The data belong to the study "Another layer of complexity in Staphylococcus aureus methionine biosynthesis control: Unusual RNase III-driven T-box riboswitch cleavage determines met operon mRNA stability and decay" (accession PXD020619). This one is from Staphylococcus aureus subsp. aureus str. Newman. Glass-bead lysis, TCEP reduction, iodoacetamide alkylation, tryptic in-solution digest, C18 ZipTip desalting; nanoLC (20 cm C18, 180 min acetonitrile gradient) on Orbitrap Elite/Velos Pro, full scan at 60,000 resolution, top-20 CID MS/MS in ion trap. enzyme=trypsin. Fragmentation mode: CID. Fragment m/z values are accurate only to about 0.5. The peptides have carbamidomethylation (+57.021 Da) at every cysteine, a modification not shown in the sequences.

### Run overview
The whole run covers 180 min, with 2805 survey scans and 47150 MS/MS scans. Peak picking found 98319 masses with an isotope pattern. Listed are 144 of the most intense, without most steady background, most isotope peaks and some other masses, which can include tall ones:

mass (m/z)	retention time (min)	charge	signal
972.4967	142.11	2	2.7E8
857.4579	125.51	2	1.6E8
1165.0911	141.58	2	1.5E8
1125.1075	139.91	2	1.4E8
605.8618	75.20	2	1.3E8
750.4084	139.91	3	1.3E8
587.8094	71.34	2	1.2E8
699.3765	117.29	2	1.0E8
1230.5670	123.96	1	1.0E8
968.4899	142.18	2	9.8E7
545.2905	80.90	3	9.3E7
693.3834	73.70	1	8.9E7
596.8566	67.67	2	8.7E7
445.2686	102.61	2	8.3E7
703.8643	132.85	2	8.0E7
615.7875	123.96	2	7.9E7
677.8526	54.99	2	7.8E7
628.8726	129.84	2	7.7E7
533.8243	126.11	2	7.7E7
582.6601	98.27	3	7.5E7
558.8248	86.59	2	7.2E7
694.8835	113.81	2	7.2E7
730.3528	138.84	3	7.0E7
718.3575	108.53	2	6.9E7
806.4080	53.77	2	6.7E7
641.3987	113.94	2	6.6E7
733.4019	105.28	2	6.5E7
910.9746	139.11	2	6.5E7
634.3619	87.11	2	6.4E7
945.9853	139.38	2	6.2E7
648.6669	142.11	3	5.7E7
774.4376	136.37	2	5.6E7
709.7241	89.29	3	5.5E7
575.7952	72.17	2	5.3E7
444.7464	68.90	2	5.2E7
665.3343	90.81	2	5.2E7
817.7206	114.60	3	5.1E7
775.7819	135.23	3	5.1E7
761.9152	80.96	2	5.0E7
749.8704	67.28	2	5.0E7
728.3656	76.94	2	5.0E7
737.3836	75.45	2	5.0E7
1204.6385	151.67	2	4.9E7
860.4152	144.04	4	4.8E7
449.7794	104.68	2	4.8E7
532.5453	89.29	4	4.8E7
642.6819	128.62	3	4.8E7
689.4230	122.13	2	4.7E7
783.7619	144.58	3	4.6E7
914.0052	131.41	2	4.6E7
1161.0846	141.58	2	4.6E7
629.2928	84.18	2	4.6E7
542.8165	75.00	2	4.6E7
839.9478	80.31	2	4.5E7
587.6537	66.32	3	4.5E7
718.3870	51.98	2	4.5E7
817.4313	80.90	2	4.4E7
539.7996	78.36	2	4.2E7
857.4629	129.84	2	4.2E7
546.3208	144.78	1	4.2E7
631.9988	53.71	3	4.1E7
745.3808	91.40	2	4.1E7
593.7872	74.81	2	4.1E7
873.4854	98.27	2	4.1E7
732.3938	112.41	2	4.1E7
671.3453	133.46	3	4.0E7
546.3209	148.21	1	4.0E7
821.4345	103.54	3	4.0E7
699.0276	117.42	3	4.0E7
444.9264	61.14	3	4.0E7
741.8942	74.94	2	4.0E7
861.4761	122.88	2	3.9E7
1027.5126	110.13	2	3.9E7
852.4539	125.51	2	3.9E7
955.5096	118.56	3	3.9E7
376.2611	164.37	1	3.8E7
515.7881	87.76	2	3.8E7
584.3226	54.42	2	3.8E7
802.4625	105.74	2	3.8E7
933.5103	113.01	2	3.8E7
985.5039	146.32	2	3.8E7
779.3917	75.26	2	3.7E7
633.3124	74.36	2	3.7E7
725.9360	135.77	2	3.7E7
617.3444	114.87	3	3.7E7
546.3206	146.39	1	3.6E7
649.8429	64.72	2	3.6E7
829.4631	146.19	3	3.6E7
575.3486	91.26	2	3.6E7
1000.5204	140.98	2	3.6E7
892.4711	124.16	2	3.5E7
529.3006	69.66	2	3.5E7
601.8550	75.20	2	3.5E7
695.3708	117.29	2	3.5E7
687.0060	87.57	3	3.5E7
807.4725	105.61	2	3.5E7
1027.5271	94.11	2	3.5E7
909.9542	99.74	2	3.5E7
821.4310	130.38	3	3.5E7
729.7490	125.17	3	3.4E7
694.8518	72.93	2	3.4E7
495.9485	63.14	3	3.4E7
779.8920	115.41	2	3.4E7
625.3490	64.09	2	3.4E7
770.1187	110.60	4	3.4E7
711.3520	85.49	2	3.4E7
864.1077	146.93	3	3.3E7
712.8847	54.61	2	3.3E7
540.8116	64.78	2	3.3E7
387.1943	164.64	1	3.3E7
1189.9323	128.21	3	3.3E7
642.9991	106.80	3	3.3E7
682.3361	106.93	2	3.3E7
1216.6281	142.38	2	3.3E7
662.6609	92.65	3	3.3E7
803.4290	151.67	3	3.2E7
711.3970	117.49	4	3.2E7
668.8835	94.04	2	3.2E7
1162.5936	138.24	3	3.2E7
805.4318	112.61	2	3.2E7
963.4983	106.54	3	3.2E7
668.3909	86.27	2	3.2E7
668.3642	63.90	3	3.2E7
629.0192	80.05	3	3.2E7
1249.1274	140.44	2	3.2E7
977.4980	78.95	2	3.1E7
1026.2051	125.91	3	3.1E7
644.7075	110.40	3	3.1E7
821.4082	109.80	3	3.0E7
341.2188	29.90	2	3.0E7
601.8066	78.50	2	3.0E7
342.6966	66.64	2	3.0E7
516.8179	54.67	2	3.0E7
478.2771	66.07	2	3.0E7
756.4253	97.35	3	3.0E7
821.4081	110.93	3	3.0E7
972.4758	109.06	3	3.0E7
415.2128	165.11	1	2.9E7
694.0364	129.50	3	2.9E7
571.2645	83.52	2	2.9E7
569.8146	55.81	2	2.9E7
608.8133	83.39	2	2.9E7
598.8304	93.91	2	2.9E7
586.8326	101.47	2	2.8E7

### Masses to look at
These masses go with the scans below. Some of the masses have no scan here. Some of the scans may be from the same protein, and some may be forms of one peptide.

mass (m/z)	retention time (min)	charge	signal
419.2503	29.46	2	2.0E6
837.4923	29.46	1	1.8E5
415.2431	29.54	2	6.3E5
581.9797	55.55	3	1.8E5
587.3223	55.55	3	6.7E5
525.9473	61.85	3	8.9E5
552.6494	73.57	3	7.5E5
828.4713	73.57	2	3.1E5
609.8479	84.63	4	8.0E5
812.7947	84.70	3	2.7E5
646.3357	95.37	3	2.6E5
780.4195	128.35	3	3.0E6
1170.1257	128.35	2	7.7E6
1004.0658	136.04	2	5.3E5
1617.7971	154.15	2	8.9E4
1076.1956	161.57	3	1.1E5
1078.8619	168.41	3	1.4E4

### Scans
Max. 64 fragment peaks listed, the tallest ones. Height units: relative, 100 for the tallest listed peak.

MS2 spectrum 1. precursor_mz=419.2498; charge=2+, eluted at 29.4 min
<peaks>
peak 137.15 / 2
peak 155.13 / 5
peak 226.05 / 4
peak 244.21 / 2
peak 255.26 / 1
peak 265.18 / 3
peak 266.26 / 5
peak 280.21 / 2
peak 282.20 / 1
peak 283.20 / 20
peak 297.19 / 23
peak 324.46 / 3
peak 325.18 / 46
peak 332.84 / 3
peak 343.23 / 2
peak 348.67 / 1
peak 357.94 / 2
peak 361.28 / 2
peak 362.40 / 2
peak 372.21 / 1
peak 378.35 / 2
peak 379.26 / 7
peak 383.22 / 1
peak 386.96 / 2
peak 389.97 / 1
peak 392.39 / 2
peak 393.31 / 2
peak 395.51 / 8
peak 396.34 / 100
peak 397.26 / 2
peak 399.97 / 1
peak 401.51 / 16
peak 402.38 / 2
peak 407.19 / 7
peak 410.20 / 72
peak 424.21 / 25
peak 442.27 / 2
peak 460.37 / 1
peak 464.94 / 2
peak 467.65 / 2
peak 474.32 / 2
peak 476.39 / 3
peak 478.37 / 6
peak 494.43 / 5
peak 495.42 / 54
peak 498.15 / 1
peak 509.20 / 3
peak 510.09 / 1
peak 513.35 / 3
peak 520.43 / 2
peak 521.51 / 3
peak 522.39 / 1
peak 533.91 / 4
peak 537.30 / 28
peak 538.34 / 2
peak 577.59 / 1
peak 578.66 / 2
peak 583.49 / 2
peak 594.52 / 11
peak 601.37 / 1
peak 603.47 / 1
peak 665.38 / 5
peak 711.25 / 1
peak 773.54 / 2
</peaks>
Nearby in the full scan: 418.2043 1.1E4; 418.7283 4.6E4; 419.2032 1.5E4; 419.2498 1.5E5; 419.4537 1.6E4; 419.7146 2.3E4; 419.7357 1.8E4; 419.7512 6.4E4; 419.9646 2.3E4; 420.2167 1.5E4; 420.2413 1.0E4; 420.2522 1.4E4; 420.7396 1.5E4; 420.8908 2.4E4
Annotated peaks: 137.15 y1-H2O; 155.13 y1; 226.05 b2-H2O; 244.21 b2; 265.18 y2-H2O; 266.26 y2-NH3; 283.20 y2; 325.18 b3-H2O; 378.35 y3-H2O; 379.26 y3-NH3; 396.34 y3; 397.26 y3 iso1; 410.20 precursor-H2O(2+); 424.21 b4-H2O; 442.27 b4; 478.37 y4-NH3; 495.42 y4; 537.30 b5-H2O; 594.52 y5; 665.38 b6-H2O
Assignment: ENVVLQK(+8), very high
From: Large ribosomal subunit protein uL3 (rplC, A6QJ92)

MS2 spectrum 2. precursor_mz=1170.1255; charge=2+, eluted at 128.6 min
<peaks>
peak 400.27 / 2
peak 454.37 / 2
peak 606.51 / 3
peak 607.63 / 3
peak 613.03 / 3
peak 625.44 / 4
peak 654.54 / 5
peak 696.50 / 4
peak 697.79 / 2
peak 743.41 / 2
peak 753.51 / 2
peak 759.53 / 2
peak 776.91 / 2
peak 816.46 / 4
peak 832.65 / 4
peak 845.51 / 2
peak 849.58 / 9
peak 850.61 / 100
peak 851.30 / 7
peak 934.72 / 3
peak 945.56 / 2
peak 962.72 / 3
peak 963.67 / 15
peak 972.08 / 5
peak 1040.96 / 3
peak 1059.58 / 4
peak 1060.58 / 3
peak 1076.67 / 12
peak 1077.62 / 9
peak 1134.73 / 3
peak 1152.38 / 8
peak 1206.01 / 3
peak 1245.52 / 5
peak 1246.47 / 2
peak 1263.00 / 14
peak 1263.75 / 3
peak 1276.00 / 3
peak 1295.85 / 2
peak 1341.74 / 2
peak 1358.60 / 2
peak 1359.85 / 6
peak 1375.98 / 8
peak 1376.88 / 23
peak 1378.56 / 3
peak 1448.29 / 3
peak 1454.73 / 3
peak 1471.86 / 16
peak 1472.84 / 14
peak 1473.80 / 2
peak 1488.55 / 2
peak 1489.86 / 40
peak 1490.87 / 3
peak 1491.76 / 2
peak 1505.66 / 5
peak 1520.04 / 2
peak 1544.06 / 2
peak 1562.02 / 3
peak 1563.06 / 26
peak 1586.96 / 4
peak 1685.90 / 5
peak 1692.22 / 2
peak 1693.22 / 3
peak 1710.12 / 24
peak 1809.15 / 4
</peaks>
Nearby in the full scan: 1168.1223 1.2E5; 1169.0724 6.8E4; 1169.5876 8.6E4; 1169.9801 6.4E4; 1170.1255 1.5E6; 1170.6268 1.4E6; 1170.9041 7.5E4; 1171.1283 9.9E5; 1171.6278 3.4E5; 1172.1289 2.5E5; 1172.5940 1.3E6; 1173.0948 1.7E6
Annotated peaks: 454.37 y4; 654.54 y6; 759.53 b7-H2O; 816.46 b8-H2O; 832.65 y8-H2O; 850.61 y8; 963.67 y9 or b9; 1059.58 b10-H2O; 1076.67 y10; 1134.73 b11; 1206.01 y11; 1263.00 y12; 1376.88 y13 or b13; 1471.86 b14-H2O; 1489.86 b14; 1490.87 b14 iso1; 1563.06 y15; 1586.96 b15; 1685.90 b16; 1710.12 y16; 1809.15 y17
Assignment: IGMTQVFGENGELIPVTVVEAK(+8), very high
From: Large ribosomal subunit protein uL3 (rplC, A6QJ92)

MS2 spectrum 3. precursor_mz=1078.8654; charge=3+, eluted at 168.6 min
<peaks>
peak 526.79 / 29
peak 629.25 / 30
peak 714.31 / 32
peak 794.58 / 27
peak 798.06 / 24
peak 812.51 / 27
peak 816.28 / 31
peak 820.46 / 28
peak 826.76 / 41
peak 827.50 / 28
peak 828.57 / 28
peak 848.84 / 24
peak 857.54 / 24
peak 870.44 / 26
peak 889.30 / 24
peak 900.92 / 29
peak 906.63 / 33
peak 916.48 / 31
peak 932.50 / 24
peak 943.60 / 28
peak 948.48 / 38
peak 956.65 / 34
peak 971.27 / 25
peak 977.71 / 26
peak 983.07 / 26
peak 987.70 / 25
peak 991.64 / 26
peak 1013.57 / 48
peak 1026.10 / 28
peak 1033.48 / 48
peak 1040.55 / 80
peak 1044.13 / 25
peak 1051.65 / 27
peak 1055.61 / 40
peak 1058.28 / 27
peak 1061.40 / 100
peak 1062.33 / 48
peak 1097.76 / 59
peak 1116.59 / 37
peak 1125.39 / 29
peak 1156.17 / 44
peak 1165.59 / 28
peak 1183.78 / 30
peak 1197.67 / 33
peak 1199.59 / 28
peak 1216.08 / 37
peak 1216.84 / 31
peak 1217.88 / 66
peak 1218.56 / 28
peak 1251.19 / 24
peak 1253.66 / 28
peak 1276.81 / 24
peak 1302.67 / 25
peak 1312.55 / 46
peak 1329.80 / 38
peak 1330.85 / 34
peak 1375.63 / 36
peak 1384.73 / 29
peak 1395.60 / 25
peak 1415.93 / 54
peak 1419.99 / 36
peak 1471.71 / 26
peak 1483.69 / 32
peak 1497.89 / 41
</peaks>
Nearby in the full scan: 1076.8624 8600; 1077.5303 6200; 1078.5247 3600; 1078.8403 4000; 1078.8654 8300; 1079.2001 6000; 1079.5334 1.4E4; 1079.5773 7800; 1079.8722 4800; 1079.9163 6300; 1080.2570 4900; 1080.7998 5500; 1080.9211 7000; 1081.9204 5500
Annotated peaks: 816.28 y16(2+); 826.76 y8; 906.63 b8; 987.70 b9-H2O; 1040.55 y10; 1097.76 y11; 1165.59 y23(2+)
Assignment: NVDVDAYEVGQEVSVDTFVAGDVIDVTGVSK(+8), low
From: Large ribosomal subunit protein uL3 (rplC, A6QJ92), if the peptide is right

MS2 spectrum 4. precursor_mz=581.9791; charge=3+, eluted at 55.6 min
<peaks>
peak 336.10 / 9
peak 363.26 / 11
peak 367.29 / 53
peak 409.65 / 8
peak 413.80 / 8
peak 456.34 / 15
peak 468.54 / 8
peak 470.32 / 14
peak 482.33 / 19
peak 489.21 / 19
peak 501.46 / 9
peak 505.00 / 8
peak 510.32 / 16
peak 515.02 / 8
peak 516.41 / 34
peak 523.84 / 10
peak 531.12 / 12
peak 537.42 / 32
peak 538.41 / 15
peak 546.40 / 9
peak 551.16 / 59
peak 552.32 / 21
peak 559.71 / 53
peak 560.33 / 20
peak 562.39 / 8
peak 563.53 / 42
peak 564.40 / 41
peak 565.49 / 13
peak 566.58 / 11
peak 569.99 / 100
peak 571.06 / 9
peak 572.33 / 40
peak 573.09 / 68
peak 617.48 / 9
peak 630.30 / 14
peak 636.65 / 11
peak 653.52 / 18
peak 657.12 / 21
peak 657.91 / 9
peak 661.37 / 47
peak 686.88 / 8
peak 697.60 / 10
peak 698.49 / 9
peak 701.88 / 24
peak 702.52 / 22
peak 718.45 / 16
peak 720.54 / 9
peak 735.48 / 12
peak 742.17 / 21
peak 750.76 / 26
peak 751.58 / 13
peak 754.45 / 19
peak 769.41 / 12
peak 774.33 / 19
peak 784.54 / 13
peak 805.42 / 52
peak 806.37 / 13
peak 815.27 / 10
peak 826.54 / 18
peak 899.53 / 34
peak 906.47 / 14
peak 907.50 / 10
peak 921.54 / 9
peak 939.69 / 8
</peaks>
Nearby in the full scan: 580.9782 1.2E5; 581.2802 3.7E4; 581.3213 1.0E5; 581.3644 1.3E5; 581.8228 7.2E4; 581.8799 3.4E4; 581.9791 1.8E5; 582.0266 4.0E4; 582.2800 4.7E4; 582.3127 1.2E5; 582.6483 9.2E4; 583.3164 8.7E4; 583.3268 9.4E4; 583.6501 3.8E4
Annotated peaks: 413.80 b7(2+); 470.32 b8(2+); 489.21 y4; 523.84 y9(2+); 617.48 y5; 718.45 y6; 742.17 b13(2+); 805.42 y7; 806.37 y7 iso1; 826.54 b7
Assignment: VKDNLQQISTQINDK, very high
From: Pyridoxal phosphate homeostasis protein (NWMN_1098, A0A0H3K8A7)

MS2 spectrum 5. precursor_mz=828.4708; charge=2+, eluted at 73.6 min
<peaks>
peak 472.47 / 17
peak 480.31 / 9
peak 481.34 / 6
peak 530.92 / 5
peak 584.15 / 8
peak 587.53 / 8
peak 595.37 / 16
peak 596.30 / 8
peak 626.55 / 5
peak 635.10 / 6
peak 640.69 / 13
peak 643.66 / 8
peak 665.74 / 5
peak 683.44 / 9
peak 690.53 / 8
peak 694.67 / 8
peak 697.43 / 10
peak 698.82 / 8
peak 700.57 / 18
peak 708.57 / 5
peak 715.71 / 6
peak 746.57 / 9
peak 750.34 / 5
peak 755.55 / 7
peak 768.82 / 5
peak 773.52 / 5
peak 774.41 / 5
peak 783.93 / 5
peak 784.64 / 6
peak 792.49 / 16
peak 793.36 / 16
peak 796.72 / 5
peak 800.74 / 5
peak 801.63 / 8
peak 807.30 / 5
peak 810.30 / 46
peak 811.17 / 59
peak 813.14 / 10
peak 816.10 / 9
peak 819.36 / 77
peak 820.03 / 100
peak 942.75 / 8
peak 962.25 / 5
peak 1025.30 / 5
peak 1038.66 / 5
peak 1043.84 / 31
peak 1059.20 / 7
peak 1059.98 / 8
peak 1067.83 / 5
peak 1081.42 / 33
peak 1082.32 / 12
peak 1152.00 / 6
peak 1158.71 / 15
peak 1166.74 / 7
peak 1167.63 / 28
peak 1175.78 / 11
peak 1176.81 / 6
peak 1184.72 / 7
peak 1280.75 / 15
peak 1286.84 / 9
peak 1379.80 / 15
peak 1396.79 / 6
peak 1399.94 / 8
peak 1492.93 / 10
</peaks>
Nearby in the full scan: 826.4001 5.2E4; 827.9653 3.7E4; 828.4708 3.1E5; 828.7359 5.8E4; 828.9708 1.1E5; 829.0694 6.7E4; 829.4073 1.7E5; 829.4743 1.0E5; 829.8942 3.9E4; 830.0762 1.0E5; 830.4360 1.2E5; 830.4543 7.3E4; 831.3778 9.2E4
Annotated peaks: 472.47 y4; 480.31 b4-H2O; 587.53 y5; 595.37 b5-H2O; 697.43 b6-NH3; 700.57 y12(2+); 715.71 y6; 819.36 precursor-H2O(2+); 942.75 y8; 1043.84 y9; 1158.71 y10; 1166.74 b10-H2O; 1167.63 b10-NH3; 1184.72 b10; 1280.75 b11-NH3; 1286.84 y11; 1379.80 b12-NH3; 1396.79 b12; 1399.94 y12; 1492.93 b13-NH3
Assignment: QQIQDTLNKDIVIK, very high
From: Homoserine dehydrogenase (metL, A0A0H3K8E1)

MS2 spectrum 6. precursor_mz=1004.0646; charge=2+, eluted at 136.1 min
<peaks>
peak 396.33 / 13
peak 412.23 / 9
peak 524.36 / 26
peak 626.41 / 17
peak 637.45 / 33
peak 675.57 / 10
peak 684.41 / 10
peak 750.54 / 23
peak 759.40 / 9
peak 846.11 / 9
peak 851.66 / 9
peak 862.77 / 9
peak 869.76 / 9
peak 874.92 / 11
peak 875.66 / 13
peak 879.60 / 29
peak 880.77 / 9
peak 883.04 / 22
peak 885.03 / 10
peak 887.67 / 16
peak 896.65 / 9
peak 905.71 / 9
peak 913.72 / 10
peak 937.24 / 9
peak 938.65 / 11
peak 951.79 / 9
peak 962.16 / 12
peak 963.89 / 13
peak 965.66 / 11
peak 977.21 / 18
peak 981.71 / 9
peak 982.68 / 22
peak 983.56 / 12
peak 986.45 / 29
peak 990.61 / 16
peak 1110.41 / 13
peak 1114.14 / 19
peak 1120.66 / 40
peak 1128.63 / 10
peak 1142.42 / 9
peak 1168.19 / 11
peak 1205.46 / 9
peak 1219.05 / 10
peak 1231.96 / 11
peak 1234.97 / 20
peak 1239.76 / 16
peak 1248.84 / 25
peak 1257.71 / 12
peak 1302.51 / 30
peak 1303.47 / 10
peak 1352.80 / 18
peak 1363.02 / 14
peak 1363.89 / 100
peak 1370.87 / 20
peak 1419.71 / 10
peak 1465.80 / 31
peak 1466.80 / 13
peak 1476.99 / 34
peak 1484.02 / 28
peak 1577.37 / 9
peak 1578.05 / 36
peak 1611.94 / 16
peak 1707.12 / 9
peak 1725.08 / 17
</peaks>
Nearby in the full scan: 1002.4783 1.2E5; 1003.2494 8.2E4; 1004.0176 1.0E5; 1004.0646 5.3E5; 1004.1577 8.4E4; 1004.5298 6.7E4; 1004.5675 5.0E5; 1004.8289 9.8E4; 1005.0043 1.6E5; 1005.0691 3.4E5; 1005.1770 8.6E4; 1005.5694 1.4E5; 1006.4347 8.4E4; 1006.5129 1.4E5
Annotated peaks: 396.33 y3; 412.23 b4-H2O; 524.36 y4; 626.41 b6-H2O; 637.45 y5; 750.54 y6; 759.40 b7; 846.11 y14(2+); 879.60 y7; 880.77 y7 iso1; 887.67 b8; 896.65 y15(2+); 982.68 b9-H2O; 983.56 b9-H2O iso1; 990.61 y8-NH3; 1120.66 y9; 1128.63 b10; 1239.76 b11-H2O; 1248.84 y10; 1257.71 b11; 1352.80 b12-H2O; 1363.89 y11; 1370.87 b12; 1465.80 b13-H2O; 1466.80 b13-H2O iso1; 1476.99 y12; 1484.02 b13; 1578.05 y13; 1611.94 b14; 1707.12 b15-H2O; 1725.08 b15
Assignment: TNTLTIDQLQELLQIQK(+8), very high
From: dUTPase (NWMN_0284, A0A0H3K6Q8)

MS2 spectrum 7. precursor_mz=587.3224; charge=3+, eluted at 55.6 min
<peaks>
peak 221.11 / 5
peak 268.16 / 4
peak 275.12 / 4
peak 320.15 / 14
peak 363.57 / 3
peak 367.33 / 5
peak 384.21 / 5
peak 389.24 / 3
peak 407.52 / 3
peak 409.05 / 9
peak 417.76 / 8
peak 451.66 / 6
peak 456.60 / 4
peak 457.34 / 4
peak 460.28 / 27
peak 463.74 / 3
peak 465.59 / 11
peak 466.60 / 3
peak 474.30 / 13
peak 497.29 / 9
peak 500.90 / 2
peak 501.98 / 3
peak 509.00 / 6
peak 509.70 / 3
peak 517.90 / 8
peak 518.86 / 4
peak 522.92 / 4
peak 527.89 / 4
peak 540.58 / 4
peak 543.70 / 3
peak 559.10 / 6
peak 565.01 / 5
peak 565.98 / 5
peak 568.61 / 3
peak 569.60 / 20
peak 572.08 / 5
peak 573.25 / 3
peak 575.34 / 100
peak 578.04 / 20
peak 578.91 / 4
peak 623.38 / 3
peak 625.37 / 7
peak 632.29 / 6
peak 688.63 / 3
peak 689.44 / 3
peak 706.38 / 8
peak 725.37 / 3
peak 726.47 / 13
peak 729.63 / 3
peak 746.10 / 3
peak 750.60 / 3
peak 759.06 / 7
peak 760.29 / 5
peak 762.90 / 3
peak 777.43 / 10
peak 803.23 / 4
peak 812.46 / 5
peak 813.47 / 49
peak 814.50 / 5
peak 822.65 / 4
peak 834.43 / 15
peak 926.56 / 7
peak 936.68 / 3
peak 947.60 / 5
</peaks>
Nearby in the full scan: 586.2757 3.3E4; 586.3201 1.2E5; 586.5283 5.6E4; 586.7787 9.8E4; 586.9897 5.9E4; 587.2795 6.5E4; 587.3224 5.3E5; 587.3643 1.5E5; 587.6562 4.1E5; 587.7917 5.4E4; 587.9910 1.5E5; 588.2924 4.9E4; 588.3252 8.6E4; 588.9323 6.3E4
Annotated peaks: 384.21 y3; 409.05 b7-H2O(2+) or b7-NH3(2+); 417.76 b7(2+); 463.74 y8(2+); 465.59 b8-H2O(2+); 474.30 b8(2+); 497.29 y4; 517.90 b9(2+); 527.89 y9(2+); 625.37 y5; 706.38 b6; 726.47 y6; 762.90 y13(2+); 813.47 y7; 814.50 y7 iso1; 834.43 b7; 926.56 y8; 947.60 b8
Assignment: VK(+8)DNLQQISTQINDK(+8), very high
From: Pyridoxal phosphate homeostasis protein (NWMN_1098, A0A0H3K8A7)

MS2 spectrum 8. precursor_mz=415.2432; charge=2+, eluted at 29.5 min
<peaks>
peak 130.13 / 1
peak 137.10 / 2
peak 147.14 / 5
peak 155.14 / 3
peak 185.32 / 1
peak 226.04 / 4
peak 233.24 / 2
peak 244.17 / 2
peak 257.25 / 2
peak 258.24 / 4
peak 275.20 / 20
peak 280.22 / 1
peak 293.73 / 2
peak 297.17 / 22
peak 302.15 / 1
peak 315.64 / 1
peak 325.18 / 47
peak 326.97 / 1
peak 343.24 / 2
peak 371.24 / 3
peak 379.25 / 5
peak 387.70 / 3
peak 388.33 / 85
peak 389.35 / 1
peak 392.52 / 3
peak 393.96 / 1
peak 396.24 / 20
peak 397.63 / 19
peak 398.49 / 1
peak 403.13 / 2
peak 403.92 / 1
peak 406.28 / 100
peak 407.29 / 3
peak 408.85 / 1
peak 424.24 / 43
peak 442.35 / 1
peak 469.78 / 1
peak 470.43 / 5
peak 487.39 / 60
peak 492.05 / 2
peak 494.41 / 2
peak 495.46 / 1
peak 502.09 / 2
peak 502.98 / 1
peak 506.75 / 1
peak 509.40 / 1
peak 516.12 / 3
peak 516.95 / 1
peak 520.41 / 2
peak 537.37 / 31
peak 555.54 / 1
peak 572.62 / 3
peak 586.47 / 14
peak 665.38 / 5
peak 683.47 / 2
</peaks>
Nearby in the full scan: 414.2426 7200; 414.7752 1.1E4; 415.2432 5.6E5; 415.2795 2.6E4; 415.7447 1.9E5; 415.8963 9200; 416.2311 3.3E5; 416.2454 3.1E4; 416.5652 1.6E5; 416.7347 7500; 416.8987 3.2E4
Against scan 1, this peptide measures about 8.01 Da lighter. Moved by the same mass: scan 1's y1 to 147.14, y2 to 275.20, y3 to 388.33, y4 to 487.39, y5 to 586.47.
Annotated peaks: 147.14 y1; 226.04 b2-H2O; 257.25 y2-H2O; 258.24 y2-NH3; 275.20 y2; 325.18 b3-H2O; 371.24 y3-NH3; 388.33 y3; 389.35 y3 iso1; 406.28 precursor-H2O(2+); 424.24 b4-H2O; 470.43 y4-NH3; 487.39 y4; 537.37 b5-H2O; 586.47 y5; 665.38 b6-H2O
Assignment: ENVVLQK, very high
From: Large ribosomal subunit protein uL3 (rplC, A6QJ92)

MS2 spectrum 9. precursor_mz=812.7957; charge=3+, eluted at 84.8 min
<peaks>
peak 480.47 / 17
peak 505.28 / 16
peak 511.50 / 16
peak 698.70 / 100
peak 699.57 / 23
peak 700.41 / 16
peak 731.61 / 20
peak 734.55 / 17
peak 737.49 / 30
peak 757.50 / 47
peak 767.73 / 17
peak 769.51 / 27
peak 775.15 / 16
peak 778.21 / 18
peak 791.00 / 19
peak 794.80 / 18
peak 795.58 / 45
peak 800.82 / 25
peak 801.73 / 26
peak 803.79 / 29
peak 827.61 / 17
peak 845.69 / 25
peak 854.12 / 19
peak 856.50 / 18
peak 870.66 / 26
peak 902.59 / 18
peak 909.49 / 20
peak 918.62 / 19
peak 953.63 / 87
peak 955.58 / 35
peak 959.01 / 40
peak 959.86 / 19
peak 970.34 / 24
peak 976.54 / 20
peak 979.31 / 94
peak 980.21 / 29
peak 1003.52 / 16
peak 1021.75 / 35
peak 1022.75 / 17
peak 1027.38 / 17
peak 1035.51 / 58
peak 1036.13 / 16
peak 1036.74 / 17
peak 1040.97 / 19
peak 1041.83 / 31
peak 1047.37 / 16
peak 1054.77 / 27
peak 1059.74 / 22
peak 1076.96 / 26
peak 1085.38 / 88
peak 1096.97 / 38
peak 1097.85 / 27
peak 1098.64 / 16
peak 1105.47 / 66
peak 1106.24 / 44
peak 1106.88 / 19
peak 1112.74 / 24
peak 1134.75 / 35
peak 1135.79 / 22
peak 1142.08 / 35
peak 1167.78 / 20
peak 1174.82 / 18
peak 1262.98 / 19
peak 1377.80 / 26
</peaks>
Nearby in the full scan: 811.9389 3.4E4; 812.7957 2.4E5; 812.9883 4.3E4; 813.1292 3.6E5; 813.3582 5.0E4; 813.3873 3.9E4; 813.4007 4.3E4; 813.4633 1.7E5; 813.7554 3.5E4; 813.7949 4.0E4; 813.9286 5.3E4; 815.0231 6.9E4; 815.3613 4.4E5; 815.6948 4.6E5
Annotated peaks: 480.47 y4; 511.50 b8(2+); 731.61 y6; 827.61 y7-H2O or y14-H2O(2+); 845.69 y7; 959.01 y8; 959.86 y8 iso1; 970.34 b16-H2O(2+); 979.31 b16(2+); 1021.75 b8; 1022.75 b8 iso1; 1035.51 b17(2+); 1059.74 y9; 1085.38 b18(2+); 1105.47 y18(2+); 1134.75 b9; 1135.79 b9 iso1; 1142.08 b19(2+); 1174.82 y10; 1262.98 b10; 1377.80 b11
Assignment: IIEENR(+10)QQIQDTLNK(+8)DIVIK(+8), very high
From: Homoserine dehydrogenase (metL, A0A0H3K8E1)

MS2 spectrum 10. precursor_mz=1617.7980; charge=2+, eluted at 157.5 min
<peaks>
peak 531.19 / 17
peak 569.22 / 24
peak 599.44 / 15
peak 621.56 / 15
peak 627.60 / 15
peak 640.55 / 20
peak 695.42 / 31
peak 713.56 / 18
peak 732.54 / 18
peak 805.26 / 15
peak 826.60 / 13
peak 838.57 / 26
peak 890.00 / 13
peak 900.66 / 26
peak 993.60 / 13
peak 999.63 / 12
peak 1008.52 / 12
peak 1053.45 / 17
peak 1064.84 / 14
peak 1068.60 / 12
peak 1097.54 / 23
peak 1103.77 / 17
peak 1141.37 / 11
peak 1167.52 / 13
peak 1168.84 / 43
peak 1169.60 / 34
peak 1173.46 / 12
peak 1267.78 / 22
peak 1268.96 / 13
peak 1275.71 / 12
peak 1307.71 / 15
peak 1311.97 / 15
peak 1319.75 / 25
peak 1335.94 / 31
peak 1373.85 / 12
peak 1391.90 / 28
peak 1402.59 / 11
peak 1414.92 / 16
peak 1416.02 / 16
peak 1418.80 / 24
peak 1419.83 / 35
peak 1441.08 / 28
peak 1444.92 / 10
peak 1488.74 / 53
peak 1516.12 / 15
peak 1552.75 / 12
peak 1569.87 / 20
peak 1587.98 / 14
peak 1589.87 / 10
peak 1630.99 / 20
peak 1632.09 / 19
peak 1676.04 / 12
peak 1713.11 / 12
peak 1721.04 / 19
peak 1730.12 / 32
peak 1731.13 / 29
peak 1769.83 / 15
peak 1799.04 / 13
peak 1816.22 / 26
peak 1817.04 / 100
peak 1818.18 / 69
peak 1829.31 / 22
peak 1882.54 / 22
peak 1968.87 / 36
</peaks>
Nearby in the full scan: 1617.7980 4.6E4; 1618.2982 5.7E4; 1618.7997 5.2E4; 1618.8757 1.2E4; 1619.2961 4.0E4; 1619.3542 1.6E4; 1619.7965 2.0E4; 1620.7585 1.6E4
Annotated peaks: 713.56 y7; 826.60 y8; 1168.84 y12; 1267.78 y13; 1268.96 y13 iso1; 1319.75 b12; 1414.92 y14; 1416.02 y14 iso1; 1418.80 b13; 1488.74 b14-NH3; 1630.99 y16; 1632.09 y16 iso1; 1730.12 y17; 1731.13 y17 iso1; 1799.04 y18-H2O; 1817.04 y18; 1818.18 y18 iso1
Assignment: NVDVDAYEVGQEVSVDTFVAGDVIDVTGVSK(+8), high
From: Large ribosomal subunit protein uL3 (rplC, A6QJ92)

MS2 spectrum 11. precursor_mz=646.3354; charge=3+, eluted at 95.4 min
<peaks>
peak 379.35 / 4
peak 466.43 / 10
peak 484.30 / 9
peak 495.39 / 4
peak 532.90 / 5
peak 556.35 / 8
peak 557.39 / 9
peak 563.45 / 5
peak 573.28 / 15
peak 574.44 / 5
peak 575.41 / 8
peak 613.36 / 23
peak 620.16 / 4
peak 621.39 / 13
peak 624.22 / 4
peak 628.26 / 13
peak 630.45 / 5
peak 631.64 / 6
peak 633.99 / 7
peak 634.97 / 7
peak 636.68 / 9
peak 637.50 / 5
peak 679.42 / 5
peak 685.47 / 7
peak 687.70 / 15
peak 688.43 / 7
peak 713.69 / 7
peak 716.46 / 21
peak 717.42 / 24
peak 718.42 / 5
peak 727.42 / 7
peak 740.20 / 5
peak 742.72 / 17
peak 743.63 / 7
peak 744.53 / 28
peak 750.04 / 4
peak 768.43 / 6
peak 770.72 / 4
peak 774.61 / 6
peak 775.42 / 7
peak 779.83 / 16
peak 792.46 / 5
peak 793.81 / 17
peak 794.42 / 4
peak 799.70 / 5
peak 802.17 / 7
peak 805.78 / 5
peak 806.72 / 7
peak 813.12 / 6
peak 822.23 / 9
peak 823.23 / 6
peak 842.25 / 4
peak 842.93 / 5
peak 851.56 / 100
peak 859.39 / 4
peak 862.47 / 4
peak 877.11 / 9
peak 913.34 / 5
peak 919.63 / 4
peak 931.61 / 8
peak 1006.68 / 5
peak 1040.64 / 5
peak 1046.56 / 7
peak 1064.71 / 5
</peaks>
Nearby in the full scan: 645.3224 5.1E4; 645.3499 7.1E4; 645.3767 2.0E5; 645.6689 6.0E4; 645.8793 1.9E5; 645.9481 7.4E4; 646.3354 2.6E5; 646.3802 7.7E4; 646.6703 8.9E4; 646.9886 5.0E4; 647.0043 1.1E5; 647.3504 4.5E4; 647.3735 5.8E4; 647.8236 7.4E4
Annotated peaks: 466.43 y7(2+) or y4-H2O; 484.30 y4; 563.45 b5; 573.28 y9(2+); 613.36 y15(3+); 621.39 y5; 687.70 y11(2+); 727.42 b12(2+); 744.53 y12(2+); 768.43 y6; 792.46 b7; 793.81 y13(2+); 851.56 y14(2+); 877.11 b15(2+); 919.63 y15(2+); 931.61 y7; 1006.68 b9; 1046.56 y8
Assignment: VK(+8)DVINDVDYFHALDR(+10), very high
From: Pyridoxal phosphate homeostasis protein (NWMN_1098, A0A0H3K8A7)

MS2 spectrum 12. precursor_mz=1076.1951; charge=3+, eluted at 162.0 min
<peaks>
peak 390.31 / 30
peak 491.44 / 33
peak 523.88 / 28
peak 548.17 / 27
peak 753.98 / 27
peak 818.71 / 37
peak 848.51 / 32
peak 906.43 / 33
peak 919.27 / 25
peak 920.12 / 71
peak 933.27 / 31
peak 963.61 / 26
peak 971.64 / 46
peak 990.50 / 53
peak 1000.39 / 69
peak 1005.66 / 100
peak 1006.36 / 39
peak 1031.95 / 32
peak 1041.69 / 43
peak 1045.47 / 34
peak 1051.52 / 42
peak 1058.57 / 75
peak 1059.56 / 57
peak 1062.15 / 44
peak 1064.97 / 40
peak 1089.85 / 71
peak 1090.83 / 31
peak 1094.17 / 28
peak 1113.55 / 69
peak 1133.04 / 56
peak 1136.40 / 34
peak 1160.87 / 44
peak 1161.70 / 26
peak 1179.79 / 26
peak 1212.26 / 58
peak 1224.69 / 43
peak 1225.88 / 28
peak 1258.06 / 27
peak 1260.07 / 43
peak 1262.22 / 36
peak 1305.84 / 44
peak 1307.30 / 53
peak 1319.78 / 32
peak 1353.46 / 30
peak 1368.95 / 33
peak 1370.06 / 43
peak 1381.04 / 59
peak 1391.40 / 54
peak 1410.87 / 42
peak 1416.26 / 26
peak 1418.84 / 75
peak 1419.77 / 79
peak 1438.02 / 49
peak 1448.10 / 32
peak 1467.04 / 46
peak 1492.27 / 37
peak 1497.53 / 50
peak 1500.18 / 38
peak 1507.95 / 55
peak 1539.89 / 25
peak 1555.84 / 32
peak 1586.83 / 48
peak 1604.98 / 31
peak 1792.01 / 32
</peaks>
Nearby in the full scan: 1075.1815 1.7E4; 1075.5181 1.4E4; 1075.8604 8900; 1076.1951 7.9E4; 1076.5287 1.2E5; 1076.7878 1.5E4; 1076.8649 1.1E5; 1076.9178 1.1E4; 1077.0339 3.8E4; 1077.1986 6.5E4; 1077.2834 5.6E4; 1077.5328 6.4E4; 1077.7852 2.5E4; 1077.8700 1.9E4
Relative to scan 10, the neutral mass is about 8.02 Da lighter. The peaks in common include scan 10's b12 and b13. Moved by the same mass: scan 10's y8 to 818.71, y12 to 1160.87, y13 to 1260.07.
Annotated peaks: 390.31 y4; 491.44 y5; 818.71 y8; 906.43 b8; 1005.66 b9; 1089.85 y11; 1090.83 y11 iso1; 1160.87 y12; 1161.70 y12 iso1; 1260.07 y13; 1307.30 y25(2+); 1319.78 b12; 1368.95 b26(2+); 1418.84 b13; 1448.10 b28(2+); 1497.53 b29(2+); 1507.95 y15; 1604.98 b15
Assignment: NVDVDAYEVGQEVSVDTFVAGDVIDVTGVSK, very high
From: Large ribosomal subunit protein uL3 (rplC, A6QJ92)

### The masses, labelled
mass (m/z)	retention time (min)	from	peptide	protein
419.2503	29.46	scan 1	ENVVLQK(+8)	rplC
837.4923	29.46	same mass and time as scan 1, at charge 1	ENVVLQK(+8)	rplC
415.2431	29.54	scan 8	ENVVLQK	rplC
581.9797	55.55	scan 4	VKDNLQQISTQINDK	Pyridoxal phosphate homeostasis protein (A0A0H3K8A7)
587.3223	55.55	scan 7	VK(+8)DNLQQISTQINDK(+8)	Pyridoxal phosphate homeostasis protein (A0A0H3K8A7)
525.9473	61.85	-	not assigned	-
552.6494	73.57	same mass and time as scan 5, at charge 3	QQIQDTLNKDIVIK	metL
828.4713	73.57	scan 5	QQIQDTLNKDIVIK	metL
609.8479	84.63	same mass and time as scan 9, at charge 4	IIEENR(+10)QQIQDTLNK(+8)DIVIK(+8)	metL
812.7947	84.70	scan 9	IIEENR(+10)QQIQDTLNK(+8)DIVIK(+8)	metL
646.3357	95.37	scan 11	VK(+8)DVINDVDYFHALDR(+10)	Pyridoxal phosphate homeostasis protein (A0A0H3K8A7)
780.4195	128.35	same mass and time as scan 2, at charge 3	IGMTQVFGENGELIPVTVVEAK(+8)	rplC
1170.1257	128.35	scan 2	IGMTQVFGENGELIPVTVVEAK(+8)	rplC
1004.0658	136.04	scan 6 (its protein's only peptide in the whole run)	TNTLTIDQLQELLQIQK(+8)	dUTPase (A0A0H3K6Q8) (rests on one peptide)
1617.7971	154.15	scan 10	NVDVDAYEVGQEVSVDTFVAGDVIDVTGVSK(+8)	rplC
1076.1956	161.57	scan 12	NVDVDAYEVGQEVSVDTFVAGDVIDVTGVSK	rplC
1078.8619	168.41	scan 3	NVDVDAYEVGQEVSVDTFVAGDVIDVTGVSK(+8) (uncertain)	rplC, if the peptide is right

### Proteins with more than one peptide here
- Scans 1, 2, 8, 10 and 12: 3 peptides of Large ribosomal subunit protein uL3 (rplC, A6QJ92). These scans cover residues 10-38 and 93-123 of its 220 residues. Scan 3 may belong here too.
- Scans 4, 7 and 11: 2 peptides of Pyridoxal phosphate homeostasis protein (NWMN_1098, A0A0H3K8A7). These scans cover residues 3-17 and 84-99 of its 224 residues.
- Scans 5 and 9: 2 peptides of Homoserine dehydrogenase (metL, A0A0H3K8E1). These scans cover residues 21-40 of its 426 residues.